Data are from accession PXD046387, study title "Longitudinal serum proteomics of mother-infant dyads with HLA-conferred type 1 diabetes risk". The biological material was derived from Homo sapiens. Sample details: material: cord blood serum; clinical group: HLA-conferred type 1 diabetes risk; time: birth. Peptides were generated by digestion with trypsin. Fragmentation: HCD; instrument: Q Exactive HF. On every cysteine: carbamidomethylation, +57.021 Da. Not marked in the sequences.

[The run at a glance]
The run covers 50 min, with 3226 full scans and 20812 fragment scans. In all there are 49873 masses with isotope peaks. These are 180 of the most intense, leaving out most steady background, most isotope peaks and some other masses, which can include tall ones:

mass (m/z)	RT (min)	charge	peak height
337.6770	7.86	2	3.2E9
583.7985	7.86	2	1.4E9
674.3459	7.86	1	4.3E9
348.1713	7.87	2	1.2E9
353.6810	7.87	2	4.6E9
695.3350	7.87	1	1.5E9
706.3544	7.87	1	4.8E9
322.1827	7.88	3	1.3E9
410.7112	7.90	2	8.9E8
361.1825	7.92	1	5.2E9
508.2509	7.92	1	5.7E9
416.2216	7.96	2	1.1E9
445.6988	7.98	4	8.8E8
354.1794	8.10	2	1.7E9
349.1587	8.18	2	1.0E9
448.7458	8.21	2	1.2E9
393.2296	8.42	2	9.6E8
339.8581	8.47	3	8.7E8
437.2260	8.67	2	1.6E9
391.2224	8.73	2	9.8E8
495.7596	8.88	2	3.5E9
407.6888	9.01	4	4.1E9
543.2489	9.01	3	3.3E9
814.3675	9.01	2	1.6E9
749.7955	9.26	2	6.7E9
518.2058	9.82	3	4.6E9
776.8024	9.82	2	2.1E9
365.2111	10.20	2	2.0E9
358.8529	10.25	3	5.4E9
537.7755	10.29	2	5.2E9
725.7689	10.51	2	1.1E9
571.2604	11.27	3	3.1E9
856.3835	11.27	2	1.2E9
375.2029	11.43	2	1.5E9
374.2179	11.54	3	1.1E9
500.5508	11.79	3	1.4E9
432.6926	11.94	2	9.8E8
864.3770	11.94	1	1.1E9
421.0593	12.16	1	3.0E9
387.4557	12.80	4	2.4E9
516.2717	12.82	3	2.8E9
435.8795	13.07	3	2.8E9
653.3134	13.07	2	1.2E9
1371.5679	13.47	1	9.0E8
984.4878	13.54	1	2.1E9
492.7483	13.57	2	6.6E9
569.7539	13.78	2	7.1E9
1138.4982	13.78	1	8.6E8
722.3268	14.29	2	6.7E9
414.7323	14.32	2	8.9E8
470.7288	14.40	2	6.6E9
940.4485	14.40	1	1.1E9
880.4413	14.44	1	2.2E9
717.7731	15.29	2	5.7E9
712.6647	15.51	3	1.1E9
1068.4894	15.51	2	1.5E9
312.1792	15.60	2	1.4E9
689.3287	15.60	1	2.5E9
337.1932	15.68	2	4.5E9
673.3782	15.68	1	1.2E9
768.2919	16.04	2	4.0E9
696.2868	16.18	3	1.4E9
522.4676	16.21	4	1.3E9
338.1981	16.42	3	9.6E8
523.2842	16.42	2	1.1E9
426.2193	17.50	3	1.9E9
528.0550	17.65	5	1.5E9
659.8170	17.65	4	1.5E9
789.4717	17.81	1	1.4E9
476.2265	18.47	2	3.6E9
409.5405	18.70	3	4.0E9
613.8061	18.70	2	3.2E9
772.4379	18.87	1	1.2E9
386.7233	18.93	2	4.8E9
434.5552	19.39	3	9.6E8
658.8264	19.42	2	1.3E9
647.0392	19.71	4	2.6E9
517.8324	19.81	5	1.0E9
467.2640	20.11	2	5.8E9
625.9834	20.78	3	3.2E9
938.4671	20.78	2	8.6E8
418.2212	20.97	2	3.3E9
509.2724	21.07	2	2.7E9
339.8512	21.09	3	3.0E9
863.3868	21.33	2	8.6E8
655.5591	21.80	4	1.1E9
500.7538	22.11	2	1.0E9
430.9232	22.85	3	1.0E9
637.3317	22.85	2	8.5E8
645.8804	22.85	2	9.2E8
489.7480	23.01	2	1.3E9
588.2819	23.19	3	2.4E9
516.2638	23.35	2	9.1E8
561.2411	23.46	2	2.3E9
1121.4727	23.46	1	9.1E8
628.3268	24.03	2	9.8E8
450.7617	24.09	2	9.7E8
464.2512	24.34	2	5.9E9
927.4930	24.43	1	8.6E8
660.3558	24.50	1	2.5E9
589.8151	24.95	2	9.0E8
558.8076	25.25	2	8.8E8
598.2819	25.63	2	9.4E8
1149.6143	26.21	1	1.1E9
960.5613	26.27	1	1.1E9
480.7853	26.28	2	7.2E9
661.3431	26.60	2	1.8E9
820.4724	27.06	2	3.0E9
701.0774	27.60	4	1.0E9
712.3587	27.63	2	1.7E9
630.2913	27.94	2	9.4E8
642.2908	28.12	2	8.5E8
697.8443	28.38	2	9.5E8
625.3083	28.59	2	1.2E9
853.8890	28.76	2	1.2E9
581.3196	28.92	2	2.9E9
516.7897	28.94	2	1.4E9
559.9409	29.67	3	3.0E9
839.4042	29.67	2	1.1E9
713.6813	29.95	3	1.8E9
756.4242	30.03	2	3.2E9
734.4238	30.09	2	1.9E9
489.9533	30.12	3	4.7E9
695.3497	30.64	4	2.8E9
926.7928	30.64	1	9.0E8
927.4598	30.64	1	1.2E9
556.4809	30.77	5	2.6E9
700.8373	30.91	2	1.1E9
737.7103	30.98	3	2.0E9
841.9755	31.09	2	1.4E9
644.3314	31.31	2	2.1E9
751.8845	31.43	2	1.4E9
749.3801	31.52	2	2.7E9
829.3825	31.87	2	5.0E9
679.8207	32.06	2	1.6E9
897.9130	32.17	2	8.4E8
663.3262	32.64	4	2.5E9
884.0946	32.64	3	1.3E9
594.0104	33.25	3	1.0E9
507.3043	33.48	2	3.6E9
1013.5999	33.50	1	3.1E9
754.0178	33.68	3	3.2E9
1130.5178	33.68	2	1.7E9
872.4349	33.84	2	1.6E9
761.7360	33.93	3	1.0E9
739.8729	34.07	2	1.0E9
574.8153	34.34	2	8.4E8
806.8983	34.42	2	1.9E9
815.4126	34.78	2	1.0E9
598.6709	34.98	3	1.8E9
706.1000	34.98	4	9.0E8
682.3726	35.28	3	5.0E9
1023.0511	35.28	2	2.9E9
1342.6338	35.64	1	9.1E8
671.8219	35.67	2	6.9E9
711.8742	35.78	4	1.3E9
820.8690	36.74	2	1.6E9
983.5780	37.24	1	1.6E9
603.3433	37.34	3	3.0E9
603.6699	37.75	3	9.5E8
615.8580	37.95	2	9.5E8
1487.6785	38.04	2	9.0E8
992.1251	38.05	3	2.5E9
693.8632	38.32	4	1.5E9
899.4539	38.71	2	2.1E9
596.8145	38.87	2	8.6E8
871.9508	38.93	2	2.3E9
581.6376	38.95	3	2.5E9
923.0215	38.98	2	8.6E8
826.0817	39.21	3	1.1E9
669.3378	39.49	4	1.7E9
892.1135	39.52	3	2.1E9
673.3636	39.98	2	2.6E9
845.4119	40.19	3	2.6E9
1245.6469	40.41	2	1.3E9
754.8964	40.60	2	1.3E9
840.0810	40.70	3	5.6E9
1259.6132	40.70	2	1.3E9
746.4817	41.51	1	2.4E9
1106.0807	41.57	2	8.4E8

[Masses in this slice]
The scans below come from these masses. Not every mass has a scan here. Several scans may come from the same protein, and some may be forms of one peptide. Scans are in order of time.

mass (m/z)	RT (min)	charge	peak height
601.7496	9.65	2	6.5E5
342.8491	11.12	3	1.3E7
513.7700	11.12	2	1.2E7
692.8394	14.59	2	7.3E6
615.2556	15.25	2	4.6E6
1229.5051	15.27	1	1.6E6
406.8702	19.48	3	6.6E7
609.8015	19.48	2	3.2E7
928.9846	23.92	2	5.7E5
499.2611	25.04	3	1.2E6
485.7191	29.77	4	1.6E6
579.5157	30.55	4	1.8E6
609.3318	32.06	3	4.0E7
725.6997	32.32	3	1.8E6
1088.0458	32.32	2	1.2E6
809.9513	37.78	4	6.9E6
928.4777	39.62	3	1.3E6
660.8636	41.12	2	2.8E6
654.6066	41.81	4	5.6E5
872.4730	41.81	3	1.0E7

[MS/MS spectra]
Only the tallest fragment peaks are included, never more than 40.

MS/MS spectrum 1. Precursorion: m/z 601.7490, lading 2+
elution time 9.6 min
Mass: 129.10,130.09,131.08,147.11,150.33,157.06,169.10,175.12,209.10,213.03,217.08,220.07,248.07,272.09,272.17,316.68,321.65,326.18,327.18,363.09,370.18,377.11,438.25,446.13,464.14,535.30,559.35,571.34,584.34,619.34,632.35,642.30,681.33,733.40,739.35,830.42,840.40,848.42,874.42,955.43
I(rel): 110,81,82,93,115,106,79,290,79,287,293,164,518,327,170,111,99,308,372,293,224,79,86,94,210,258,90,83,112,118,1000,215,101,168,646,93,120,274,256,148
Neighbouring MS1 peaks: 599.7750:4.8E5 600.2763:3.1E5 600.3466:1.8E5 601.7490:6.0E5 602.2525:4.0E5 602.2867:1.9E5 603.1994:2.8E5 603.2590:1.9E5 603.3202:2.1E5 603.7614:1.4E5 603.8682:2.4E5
Top hit: SCDTPPP[+15.9949]CPR
Assignment confidence: very low, 35%
Next best: SCDTPP[+15.9949]PCPR (very low, 35%); other (very low, 30%)
Labelled peaks, taking the likeliest candidate: 175.12 [y1] | 272.17 [y2] | 642.30 [y5] | 321.65 [y5++] | 739.35 [y6] | 370.18 [y6++] | 840.40 [y7] | 955.43 [y8] | 248.07 [b2] | 363.09 [b3] | 464.14 [b4] | 446.13 [b4-H2O] | 220.07 [a2] | 377.11 [int CDT]

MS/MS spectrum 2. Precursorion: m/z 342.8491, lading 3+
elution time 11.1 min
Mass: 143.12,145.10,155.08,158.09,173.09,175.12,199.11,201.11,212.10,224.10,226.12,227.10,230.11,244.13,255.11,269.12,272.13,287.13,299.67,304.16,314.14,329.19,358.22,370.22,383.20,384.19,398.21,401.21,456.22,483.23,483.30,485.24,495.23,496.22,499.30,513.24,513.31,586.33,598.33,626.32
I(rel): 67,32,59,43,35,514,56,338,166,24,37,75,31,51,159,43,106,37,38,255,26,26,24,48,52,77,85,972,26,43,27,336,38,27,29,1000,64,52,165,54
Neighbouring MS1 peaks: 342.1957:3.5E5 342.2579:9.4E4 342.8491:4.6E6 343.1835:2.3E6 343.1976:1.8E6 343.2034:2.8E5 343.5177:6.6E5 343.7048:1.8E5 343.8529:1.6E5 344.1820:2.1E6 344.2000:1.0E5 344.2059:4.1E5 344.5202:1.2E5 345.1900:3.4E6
Top hit: DRPSGIPER
Assignment confidence: very high, 99%
Labelled peaks: 175.12 [y1] | 304.16 [y2] | 401.21 [y3] | 201.11 [y3++] | 272.13 [b2] | 456.22 [b4] | 513.24 [b5] | 626.32 [b6] | 158.09 [y1-NH3] | 287.13 [y2-NH3] | 383.20 [y3-H2O] | 384.19 [y3-NH3] | 255.11 [b2-NH3] | 495.23 [b5-H2O] | 496.22 [b5-NH3] | 485.24 [a5] | 598.33 [a6] | 199.11 [int PE-CO] | 227.10 [int PE] | 398.21 [int RPSG]

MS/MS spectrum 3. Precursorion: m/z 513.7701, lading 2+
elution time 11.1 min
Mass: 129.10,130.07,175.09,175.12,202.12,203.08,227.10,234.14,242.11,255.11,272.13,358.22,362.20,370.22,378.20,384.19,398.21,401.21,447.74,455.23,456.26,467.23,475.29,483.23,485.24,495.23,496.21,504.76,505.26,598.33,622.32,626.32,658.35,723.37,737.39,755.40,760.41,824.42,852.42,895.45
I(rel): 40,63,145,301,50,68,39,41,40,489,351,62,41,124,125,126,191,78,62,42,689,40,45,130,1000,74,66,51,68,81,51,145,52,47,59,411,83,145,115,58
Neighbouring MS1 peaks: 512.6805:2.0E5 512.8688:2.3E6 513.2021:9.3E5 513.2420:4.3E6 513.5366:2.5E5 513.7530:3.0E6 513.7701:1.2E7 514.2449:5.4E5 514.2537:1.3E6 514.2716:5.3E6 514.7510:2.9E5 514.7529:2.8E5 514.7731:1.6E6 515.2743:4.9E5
Same neutral mass as scan 2, in a different charge state and at about the same time. Recurring here: that scan's b2, b6, y1 and y3.
Top hit: DRPSGIPER
Assignment confidence: very high, 99%
Labelled peaks: 175.12 [y1] | 401.21 [y3] | 658.35 [y6] | 755.40 [y7] | 378.20 [y7++] | 456.26 [y8++] | 272.13 [b2] | 626.32 [b6] | 852.42 [b8] | 384.19 [y3-NH3] | 737.39 [y7-H2O] | 447.74 [y8-NH3++] | 255.11 [b2-NH3] | 495.23 [b5-H2O] | 496.21 [b5-NH3] | 598.33 [a6] | 824.42 [a8] | 504.76 [prec-H2O++] | 505.26 [prec-NH3++] | 227.10 [int PE] | 242.11 [int PSG] | 398.21 [int RPSG]

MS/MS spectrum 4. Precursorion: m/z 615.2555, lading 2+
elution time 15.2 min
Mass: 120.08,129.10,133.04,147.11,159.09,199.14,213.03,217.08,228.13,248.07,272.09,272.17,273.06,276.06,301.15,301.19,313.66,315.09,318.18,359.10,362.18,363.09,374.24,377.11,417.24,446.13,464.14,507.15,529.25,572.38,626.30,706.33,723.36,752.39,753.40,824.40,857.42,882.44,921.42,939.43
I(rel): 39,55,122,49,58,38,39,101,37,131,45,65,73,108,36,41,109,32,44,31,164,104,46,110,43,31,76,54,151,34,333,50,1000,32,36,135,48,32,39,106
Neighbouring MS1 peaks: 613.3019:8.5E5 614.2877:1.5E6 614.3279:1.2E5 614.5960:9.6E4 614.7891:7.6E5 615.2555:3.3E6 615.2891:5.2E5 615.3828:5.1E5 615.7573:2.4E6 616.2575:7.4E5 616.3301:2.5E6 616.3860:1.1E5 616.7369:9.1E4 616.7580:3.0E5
Top hit: [+43.0058]-SCDTPPPCPR
Assignment confidence: high, 90%
Labelled peaks: 272.17 [y2] | 529.25 [y4] | 626.30 [y5] | 313.66 [y5++] | 723.36 [y6] | 362.18 [y6++] | 824.40 [y7] | 939.43 [y8] | 507.15 [b4] | 706.33 [y6-NH3] | 921.42 [y8-H2O] | 273.06 [b2-H2O] | 217.08 [int DT] | 248.07 [int CD-CO] | 276.06 [int CD] | 359.10 [int CDT-H2O] | 377.11 [int CDT] | 133.04 [Imm-C(cam)]

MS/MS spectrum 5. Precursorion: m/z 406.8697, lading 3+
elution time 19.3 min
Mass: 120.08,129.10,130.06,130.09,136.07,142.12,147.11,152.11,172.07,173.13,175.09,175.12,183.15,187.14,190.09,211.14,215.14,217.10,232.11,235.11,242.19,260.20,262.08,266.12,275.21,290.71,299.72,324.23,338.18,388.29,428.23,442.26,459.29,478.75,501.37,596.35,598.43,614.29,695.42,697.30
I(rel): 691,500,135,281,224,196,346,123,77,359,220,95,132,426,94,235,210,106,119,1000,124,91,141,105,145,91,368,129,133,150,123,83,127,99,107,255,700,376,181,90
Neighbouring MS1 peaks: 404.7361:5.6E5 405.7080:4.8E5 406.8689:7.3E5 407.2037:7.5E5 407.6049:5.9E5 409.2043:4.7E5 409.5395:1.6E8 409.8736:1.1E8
Top hit: DFTCVHQALK
Assignment confidence: very high, 99%
Labelled peaks: 147.11 [y1] | 260.20 [y2] | 459.29 [y4] | 596.35 [y5] | 695.42 [y6] | 428.23 [y7++] | 478.75 [y8++] | 129.10 [y1-H2O] | 130.09 [y1-NH3] | 242.19 [y2-H2O] | 442.26 [y4-NH3] | 235.11 [a2] | 120.08 [Imm-F]

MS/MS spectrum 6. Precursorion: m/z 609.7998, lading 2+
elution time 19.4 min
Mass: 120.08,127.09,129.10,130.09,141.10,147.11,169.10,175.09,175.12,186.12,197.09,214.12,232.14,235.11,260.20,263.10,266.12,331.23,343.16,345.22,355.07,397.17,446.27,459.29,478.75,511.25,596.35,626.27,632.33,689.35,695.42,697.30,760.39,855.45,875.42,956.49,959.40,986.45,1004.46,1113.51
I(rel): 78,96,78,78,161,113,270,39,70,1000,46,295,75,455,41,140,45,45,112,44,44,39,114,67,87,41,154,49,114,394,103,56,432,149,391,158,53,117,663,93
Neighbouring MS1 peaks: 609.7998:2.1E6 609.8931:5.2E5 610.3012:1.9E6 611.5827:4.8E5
The same neutral mass as scan 5, at another charge and at about the same time. The peaks in common include that scan's y1, y2, y4, y5, y6 and y8++.
Top hit: DFTCVHQALK
Assignment confidence: very high, 99%
Labelled peaks: 147.11 [y1] | 260.20 [y2] | 331.23 [y3] | 459.29 [y4] | 596.35 [y5] | 695.42 [y6] | 855.45 [y7] | 956.49 [y8] | 478.75 [y8++] | 263.10 [b2] | 959.40 [b8] | 129.10 [y1-H2O] | 130.09 [y1-NH3] | 235.11 [a2] | 397.17 [int CVH] | 120.08 [Imm-F]

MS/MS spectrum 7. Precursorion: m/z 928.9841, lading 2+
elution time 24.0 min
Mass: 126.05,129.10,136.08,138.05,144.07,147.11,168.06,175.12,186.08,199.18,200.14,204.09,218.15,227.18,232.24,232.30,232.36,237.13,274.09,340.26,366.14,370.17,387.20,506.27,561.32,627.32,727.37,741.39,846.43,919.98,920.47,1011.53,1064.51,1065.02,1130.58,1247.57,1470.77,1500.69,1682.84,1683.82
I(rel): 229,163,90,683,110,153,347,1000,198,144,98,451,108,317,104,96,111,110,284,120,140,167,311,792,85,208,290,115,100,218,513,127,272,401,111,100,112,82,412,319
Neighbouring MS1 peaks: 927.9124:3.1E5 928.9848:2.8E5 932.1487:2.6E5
Top hit: LLIYS[+27.9949]NNQRPSGVPDR
Assignment confidence: very low, 35%
Next best: other (moderate, 65%)
Labelled peaks: 175.12 [y1] | 387.20 [y3] | 727.37 [y7] | 1011.53 [y9] | 506.27 [y9++] | 227.18 [b2] | 340.26 [b3] | 846.43 [b7] | 1130.58 [b9] | 1470.77 [b13] | 1682.84 [b15] | 370.17 [y3-NH3] | 1500.69 [y13-NH3] | 199.18 [a2] | 919.98 [prec-H2O++] | 920.47 [prec-NH3++] | 136.08 [Imm-Y]

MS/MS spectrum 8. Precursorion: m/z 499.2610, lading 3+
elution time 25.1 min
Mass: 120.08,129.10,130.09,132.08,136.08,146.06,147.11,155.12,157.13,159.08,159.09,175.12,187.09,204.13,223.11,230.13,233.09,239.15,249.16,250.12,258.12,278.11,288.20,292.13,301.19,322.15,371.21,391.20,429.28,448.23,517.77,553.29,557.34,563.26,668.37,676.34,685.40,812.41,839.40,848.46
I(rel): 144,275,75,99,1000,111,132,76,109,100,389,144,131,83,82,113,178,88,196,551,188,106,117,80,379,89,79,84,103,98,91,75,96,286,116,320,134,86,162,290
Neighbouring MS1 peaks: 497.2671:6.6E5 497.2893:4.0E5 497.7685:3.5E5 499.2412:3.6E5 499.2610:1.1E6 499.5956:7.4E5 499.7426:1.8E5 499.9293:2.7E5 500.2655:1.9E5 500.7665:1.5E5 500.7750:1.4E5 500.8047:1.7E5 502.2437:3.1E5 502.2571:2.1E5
Top hit: NYLAWYQQKPGK
Assignment confidence: very high, 99%
Labelled peaks: 147.11 [y1] | 204.13 [y2] | 301.19 [y3] | 429.28 [y4] | 557.34 [y5] | 685.40 [y6] | 848.46 [y7] | 517.77 [y8++] | 553.29 [y9++] | 278.11 [b2] | 391.20 [b3] | 129.10 [y1-H2O] | 130.09 [y1-NH3] | 668.37 [y6-NH3] | 250.12 [a2] | 230.13 [int AW-CO] | 258.12 [int AW] | 292.13 [int YQ] | 371.21 [int LAW] | 136.08 [Imm-Y] | 159.09 [Imm-W]

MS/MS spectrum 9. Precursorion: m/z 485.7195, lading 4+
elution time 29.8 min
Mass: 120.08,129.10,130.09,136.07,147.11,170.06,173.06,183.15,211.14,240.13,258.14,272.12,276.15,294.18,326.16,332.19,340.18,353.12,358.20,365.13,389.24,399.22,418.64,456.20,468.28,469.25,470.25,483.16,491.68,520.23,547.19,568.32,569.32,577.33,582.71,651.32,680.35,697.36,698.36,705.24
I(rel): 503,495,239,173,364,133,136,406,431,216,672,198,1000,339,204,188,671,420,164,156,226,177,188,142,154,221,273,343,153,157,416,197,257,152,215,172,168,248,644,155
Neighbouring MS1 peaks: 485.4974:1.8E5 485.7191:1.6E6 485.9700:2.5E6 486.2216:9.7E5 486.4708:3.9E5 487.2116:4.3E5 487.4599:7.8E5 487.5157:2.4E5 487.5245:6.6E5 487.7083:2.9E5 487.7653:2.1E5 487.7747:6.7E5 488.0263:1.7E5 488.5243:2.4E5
Top hit: no reliable match

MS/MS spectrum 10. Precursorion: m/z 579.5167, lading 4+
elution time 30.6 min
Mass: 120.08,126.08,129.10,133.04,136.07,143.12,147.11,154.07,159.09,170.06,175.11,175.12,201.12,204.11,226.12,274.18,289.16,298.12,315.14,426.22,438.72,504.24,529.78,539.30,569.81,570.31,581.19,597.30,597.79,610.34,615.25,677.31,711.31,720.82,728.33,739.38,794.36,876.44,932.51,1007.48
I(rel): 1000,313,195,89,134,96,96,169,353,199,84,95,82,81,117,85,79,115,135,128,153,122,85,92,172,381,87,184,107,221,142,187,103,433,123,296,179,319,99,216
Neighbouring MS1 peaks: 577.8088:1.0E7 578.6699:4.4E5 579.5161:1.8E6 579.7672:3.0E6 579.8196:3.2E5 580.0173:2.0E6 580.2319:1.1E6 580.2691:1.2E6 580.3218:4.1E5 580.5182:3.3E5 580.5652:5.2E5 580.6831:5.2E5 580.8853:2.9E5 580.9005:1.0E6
Top hit: WQQGN[+0.9840]IFSCSVMHEALHNR
Assignment confidence: moderate, 65%
Next best: WQQ[+0.9840]GNIFSCSVMHEALHNR (very low, 30%)
Labelled peaks, taking the likeliest candidate: 175.12 [y1] | 289.16 [y2] | 426.22 [y3] | 539.30 [y4] | 610.34 [y5] | 739.38 [y6] | 876.44 [y7] | 438.72 [y7++] | 1007.48 [y8] | 504.24 [y8++] | 677.31 [y11++] | 720.82 [y12++] | 794.36 [y13++] | 315.14 [b2] | 615.25 [b5] | 728.33 [b6] | 298.12 [b2-NH3] | 711.31 [b6-NH3] | 120.08 [Imm-F] | 133.04 [Imm-C(cam)] | 159.09 [Imm-W]

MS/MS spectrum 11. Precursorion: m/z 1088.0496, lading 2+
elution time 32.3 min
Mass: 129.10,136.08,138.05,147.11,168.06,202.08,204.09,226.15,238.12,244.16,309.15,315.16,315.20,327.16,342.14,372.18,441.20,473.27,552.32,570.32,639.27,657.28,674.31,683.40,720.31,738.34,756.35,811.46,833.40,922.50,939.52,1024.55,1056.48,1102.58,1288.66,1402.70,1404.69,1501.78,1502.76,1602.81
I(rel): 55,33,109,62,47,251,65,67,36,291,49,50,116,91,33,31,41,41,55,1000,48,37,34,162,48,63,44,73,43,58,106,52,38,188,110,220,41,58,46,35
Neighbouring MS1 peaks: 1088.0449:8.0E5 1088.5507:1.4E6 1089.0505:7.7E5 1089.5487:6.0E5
Top hit: SNIGSNTVNWYQQLPGTAPK
Assignment confidence: very high, 99%
Labelled peaks: 147.11 [y1] | 244.16 [y2] | 315.20 [y3] | 473.27 [y5] | 570.32 [y6] | 683.40 [y7] | 811.46 [y8] | 939.52 [y9] | 1102.58 [y10] | 1288.66 [y11] | 1402.70 [y12] | 1501.78 [y13] | 1602.81 [y14] | 202.08 [b2] | 315.16 [b3] | 372.18 [b4] | 674.31 [b7] | 129.10 [y1-H2O] | 226.15 [y2-H2O] | 922.50 [y9-NH3] | 441.20 [b5-H2O] | 657.28 [b7-NH3] | 756.35 [b8-NH3] | 327.16 [int PGTA] | 136.08 [Imm-Y]

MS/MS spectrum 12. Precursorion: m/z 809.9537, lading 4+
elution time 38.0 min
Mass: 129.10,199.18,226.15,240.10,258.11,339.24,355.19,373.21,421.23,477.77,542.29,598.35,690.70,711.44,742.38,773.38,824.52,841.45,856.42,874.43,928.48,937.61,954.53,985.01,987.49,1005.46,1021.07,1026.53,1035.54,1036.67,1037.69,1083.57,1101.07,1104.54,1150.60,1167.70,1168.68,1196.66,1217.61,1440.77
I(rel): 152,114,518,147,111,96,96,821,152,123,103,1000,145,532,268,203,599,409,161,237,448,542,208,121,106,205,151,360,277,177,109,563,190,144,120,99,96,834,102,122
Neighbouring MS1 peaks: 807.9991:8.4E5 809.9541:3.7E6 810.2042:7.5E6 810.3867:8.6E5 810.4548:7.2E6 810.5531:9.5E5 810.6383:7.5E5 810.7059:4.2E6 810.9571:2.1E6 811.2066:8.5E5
Top hit: RVAEGTQVLELPFKGDDITMVLILPKPEK
Assignment confidence: very high, 99%
Labelled peaks: 373.21 [y3] | 598.35 [y5] | 711.44 [y6] | 824.52 [y7] | 937.61 [y8] | 1036.67 [y9] | 1167.70 [y10] | 1021.07 [y18++] | 742.38 [b7] | 841.45 [b8] | 421.23 [b8++] | 954.53 [b9] | 477.77 [b9++] | 1083.57 [b10] | 542.29 [b10++] | 1196.66 [b11] | 1440.77 [b13] | 928.48 [b17++] | 985.01 [b18++] | 1035.54 [b19++] | 690.70 [b19+++] | 1101.07 [b20++] | 1150.60 [b21++] | 129.10 [y1-H2O] | 355.19 [y3-H2O] | 1026.53 [b19-H2O++] | 226.15 [int PK] | 240.10 [int AEG-H2O] | 258.11 [int AEG] | 339.24 [int LPK]

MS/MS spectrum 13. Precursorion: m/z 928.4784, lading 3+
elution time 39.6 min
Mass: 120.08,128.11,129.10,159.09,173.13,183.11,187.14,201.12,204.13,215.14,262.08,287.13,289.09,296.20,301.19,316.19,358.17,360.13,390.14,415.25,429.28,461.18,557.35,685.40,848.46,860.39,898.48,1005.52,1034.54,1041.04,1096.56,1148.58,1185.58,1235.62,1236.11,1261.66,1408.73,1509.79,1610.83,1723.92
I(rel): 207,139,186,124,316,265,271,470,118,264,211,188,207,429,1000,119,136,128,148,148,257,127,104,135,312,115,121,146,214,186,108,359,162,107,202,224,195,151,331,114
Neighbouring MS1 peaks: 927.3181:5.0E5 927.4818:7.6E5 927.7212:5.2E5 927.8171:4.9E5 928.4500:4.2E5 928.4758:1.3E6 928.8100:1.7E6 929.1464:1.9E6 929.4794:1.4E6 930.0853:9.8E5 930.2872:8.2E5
Top hit: VTITCR[+14.0157]ASQGISNYLAWYQQKPGK
Assignment confidence: very low, 30%
Next best: other (moderate, 70%)
Labelled peaks: 204.13 [y2] | 301.19 [y3] | 429.28 [y4] | 685.40 [y6] | 848.46 [y7] | 1034.54 [y8] | 1235.62 [y21++] | 201.12 [b2] | 415.25 [b4] | 129.10 [y1-H2O] | 1096.56 [y19-NH3++] | 183.11 [b2-H2O] | 296.20 [b3-H2O] | 173.13 [a2] | 187.14 [int TI-CO] | 215.14 [int TI] | 262.08 [int TC] | 287.13 [int ASQ] | 316.19 [int TIT] | 159.09 [Imm-W] | 1236.11 [y21++ isotope]

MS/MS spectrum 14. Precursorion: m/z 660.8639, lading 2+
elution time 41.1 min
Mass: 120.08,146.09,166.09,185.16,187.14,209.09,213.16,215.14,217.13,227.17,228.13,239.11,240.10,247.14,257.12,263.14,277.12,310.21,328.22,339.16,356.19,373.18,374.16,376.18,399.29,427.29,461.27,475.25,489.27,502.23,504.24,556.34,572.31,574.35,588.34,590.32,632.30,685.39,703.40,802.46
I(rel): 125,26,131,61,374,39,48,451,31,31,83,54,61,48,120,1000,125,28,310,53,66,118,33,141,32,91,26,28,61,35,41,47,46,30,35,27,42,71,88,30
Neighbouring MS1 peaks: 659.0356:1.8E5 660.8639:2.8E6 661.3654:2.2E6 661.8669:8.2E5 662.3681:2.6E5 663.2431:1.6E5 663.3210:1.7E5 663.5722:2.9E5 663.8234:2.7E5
Top hit: TLLVFEVQQPF
Assignment confidence: very high, 99%
Labelled peaks: 166.09 [y1] | 263.14 [y2] | 215.14 [b2] | 328.22 [b3] | 427.29 [b4] | 574.35 [b5] | 703.40 [b6] | 802.46 [b7] | 373.18 [y3-H2O] | 502.23 [y4-NH3] | 310.21 [b3-H2O] | 556.34 [b5-H2O] | 685.39 [b6-H2O] | 187.14 [a2] | 399.29 [a4] | 185.16 [int LV-CO] | 213.16 [int LV] | 227.17 [int LL] | 228.13 [int VQ] | 247.14 [int VF] | 257.12 [int QQ] | 277.12 [int FE] | 356.19 [int VQQ] | 376.18 [int VFE] | 475.25 [int VFEV] | 489.27 [int LVFE] | 504.24 [int FEVQ] | 120.08 [Imm-F]

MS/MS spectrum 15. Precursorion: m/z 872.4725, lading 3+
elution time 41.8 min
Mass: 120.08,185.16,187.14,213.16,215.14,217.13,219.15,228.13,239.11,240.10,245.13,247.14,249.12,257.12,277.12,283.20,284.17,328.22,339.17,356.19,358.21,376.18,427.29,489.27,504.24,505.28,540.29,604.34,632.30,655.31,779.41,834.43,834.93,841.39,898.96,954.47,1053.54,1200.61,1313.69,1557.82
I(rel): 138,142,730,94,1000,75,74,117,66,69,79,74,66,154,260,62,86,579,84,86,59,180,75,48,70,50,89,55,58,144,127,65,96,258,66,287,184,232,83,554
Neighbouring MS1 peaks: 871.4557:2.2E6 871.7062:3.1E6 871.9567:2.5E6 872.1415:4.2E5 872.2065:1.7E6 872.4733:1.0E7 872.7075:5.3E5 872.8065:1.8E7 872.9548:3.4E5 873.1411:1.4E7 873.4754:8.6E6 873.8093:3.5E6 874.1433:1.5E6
Compared with scan 14, this peptide measures about 1294.68 Da heavier. Shared peaks include that scan's b2, b3 and b4. Shifted by that mass: scan 14's y2 to 1557.82 (y12 here).
Top hit: TLLVFEVQQPFLFVLWDQQHK
Assignment confidence: very high, 99%
Labelled peaks: 284.17 [y2] | 540.29 [y4] | 655.31 [y5] | 841.39 [y6] | 954.47 [y7] | 1053.54 [y8] | 1200.61 [y9] | 1313.69 [y10] | 1557.82 [y12] | 779.41 [y12++] | 215.14 [b2] | 328.22 [b3] | 427.29 [b4] | 834.43 [y13-H2O++] | 898.96 [y14-NH3++] | 187.14 [a2] | 185.16 [int LV-CO] | 213.16 [int LV] | 217.13 [int PF-CO] | 219.15 [int VF-CO] | 228.13 [int VQ] | 245.13 [int PF] | 247.14 [int VF] | 249.12 [int FE-CO] | 257.12 [int QQ] | 277.12 [int FE] | 356.19 [int VQQ] | 358.21 [int PFL] | 376.18 [int VFE] | 489.27 [int LVFE] | 504.24 [int FEVQ] | 505.28 [int PFLF] | 604.34 [int PFLFV] | 120.08 [Imm-F] | 834.93 [y13-H2O++ isotope]

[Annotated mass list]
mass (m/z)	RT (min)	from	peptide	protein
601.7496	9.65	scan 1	SCDTPPP[+15.9949]CPR (only a guess)	IGHG3, if the peptide is right
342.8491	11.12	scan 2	DRPSGIPER	IGLV3-21
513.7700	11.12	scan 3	DRPSGIPER	IGLV3-21
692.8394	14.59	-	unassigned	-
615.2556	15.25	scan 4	[+43.0058]-SCDTPPPCPR	IGHG3
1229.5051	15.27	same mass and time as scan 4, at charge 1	[+43.0058]-SCDTPPPCPR	IGHG3
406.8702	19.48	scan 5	DFTCVHQALK	SERPING1
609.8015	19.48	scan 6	DFTCVHQALK	SERPING1
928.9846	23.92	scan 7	LLIYS[+27.9949]NNQRPSGVPDR (only a guess)	IGLV1-44 (or a close relative), if the peptide is right
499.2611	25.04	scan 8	NYLAWYQQKPGK	IGKV1-27
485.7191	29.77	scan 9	unassigned	-
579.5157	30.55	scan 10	WQQGN[+0.9840]IFSCSVMHEALHNR (site uncertain)	IGHG3
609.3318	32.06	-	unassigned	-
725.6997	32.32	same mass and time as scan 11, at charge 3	SNIGSNTVNWYQQLPGTAPK	IGLV1-44
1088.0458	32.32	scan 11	SNIGSNTVNWYQQLPGTAPK	IGLV1-44
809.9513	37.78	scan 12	RVAEGTQVLELPFKGDDITMVLILPKPEK	SERPINC1
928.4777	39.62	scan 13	VTITCR[+14.0157]ASQGISNYLAWYQQKPGK (only a guess)	IGKV1-27, if the peptide is right
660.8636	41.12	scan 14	TLLVFEVQQPF	SERPING1
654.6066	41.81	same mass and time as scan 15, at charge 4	TLLVFEVQQPFLFVLWDQQHK	SERPING1
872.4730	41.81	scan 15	TLLVFEVQQPFLFVLWDQQHK	SERPING1

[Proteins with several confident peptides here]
- Scans 4 and 10: 2 peptides of Immunoglobulin heavy constant gamma 3 (IGHG3, P01860). These scans cover residues 119-128 and 347-365 of its 446 residues. Scan 1 may belong here too.
- Scans 5, 6, 14 and 15: 3 peptides of Plasma protease C1 inhibitor (SERPING1, P05155). These scans cover residues 202-211 and 467-487 of its 500 residues.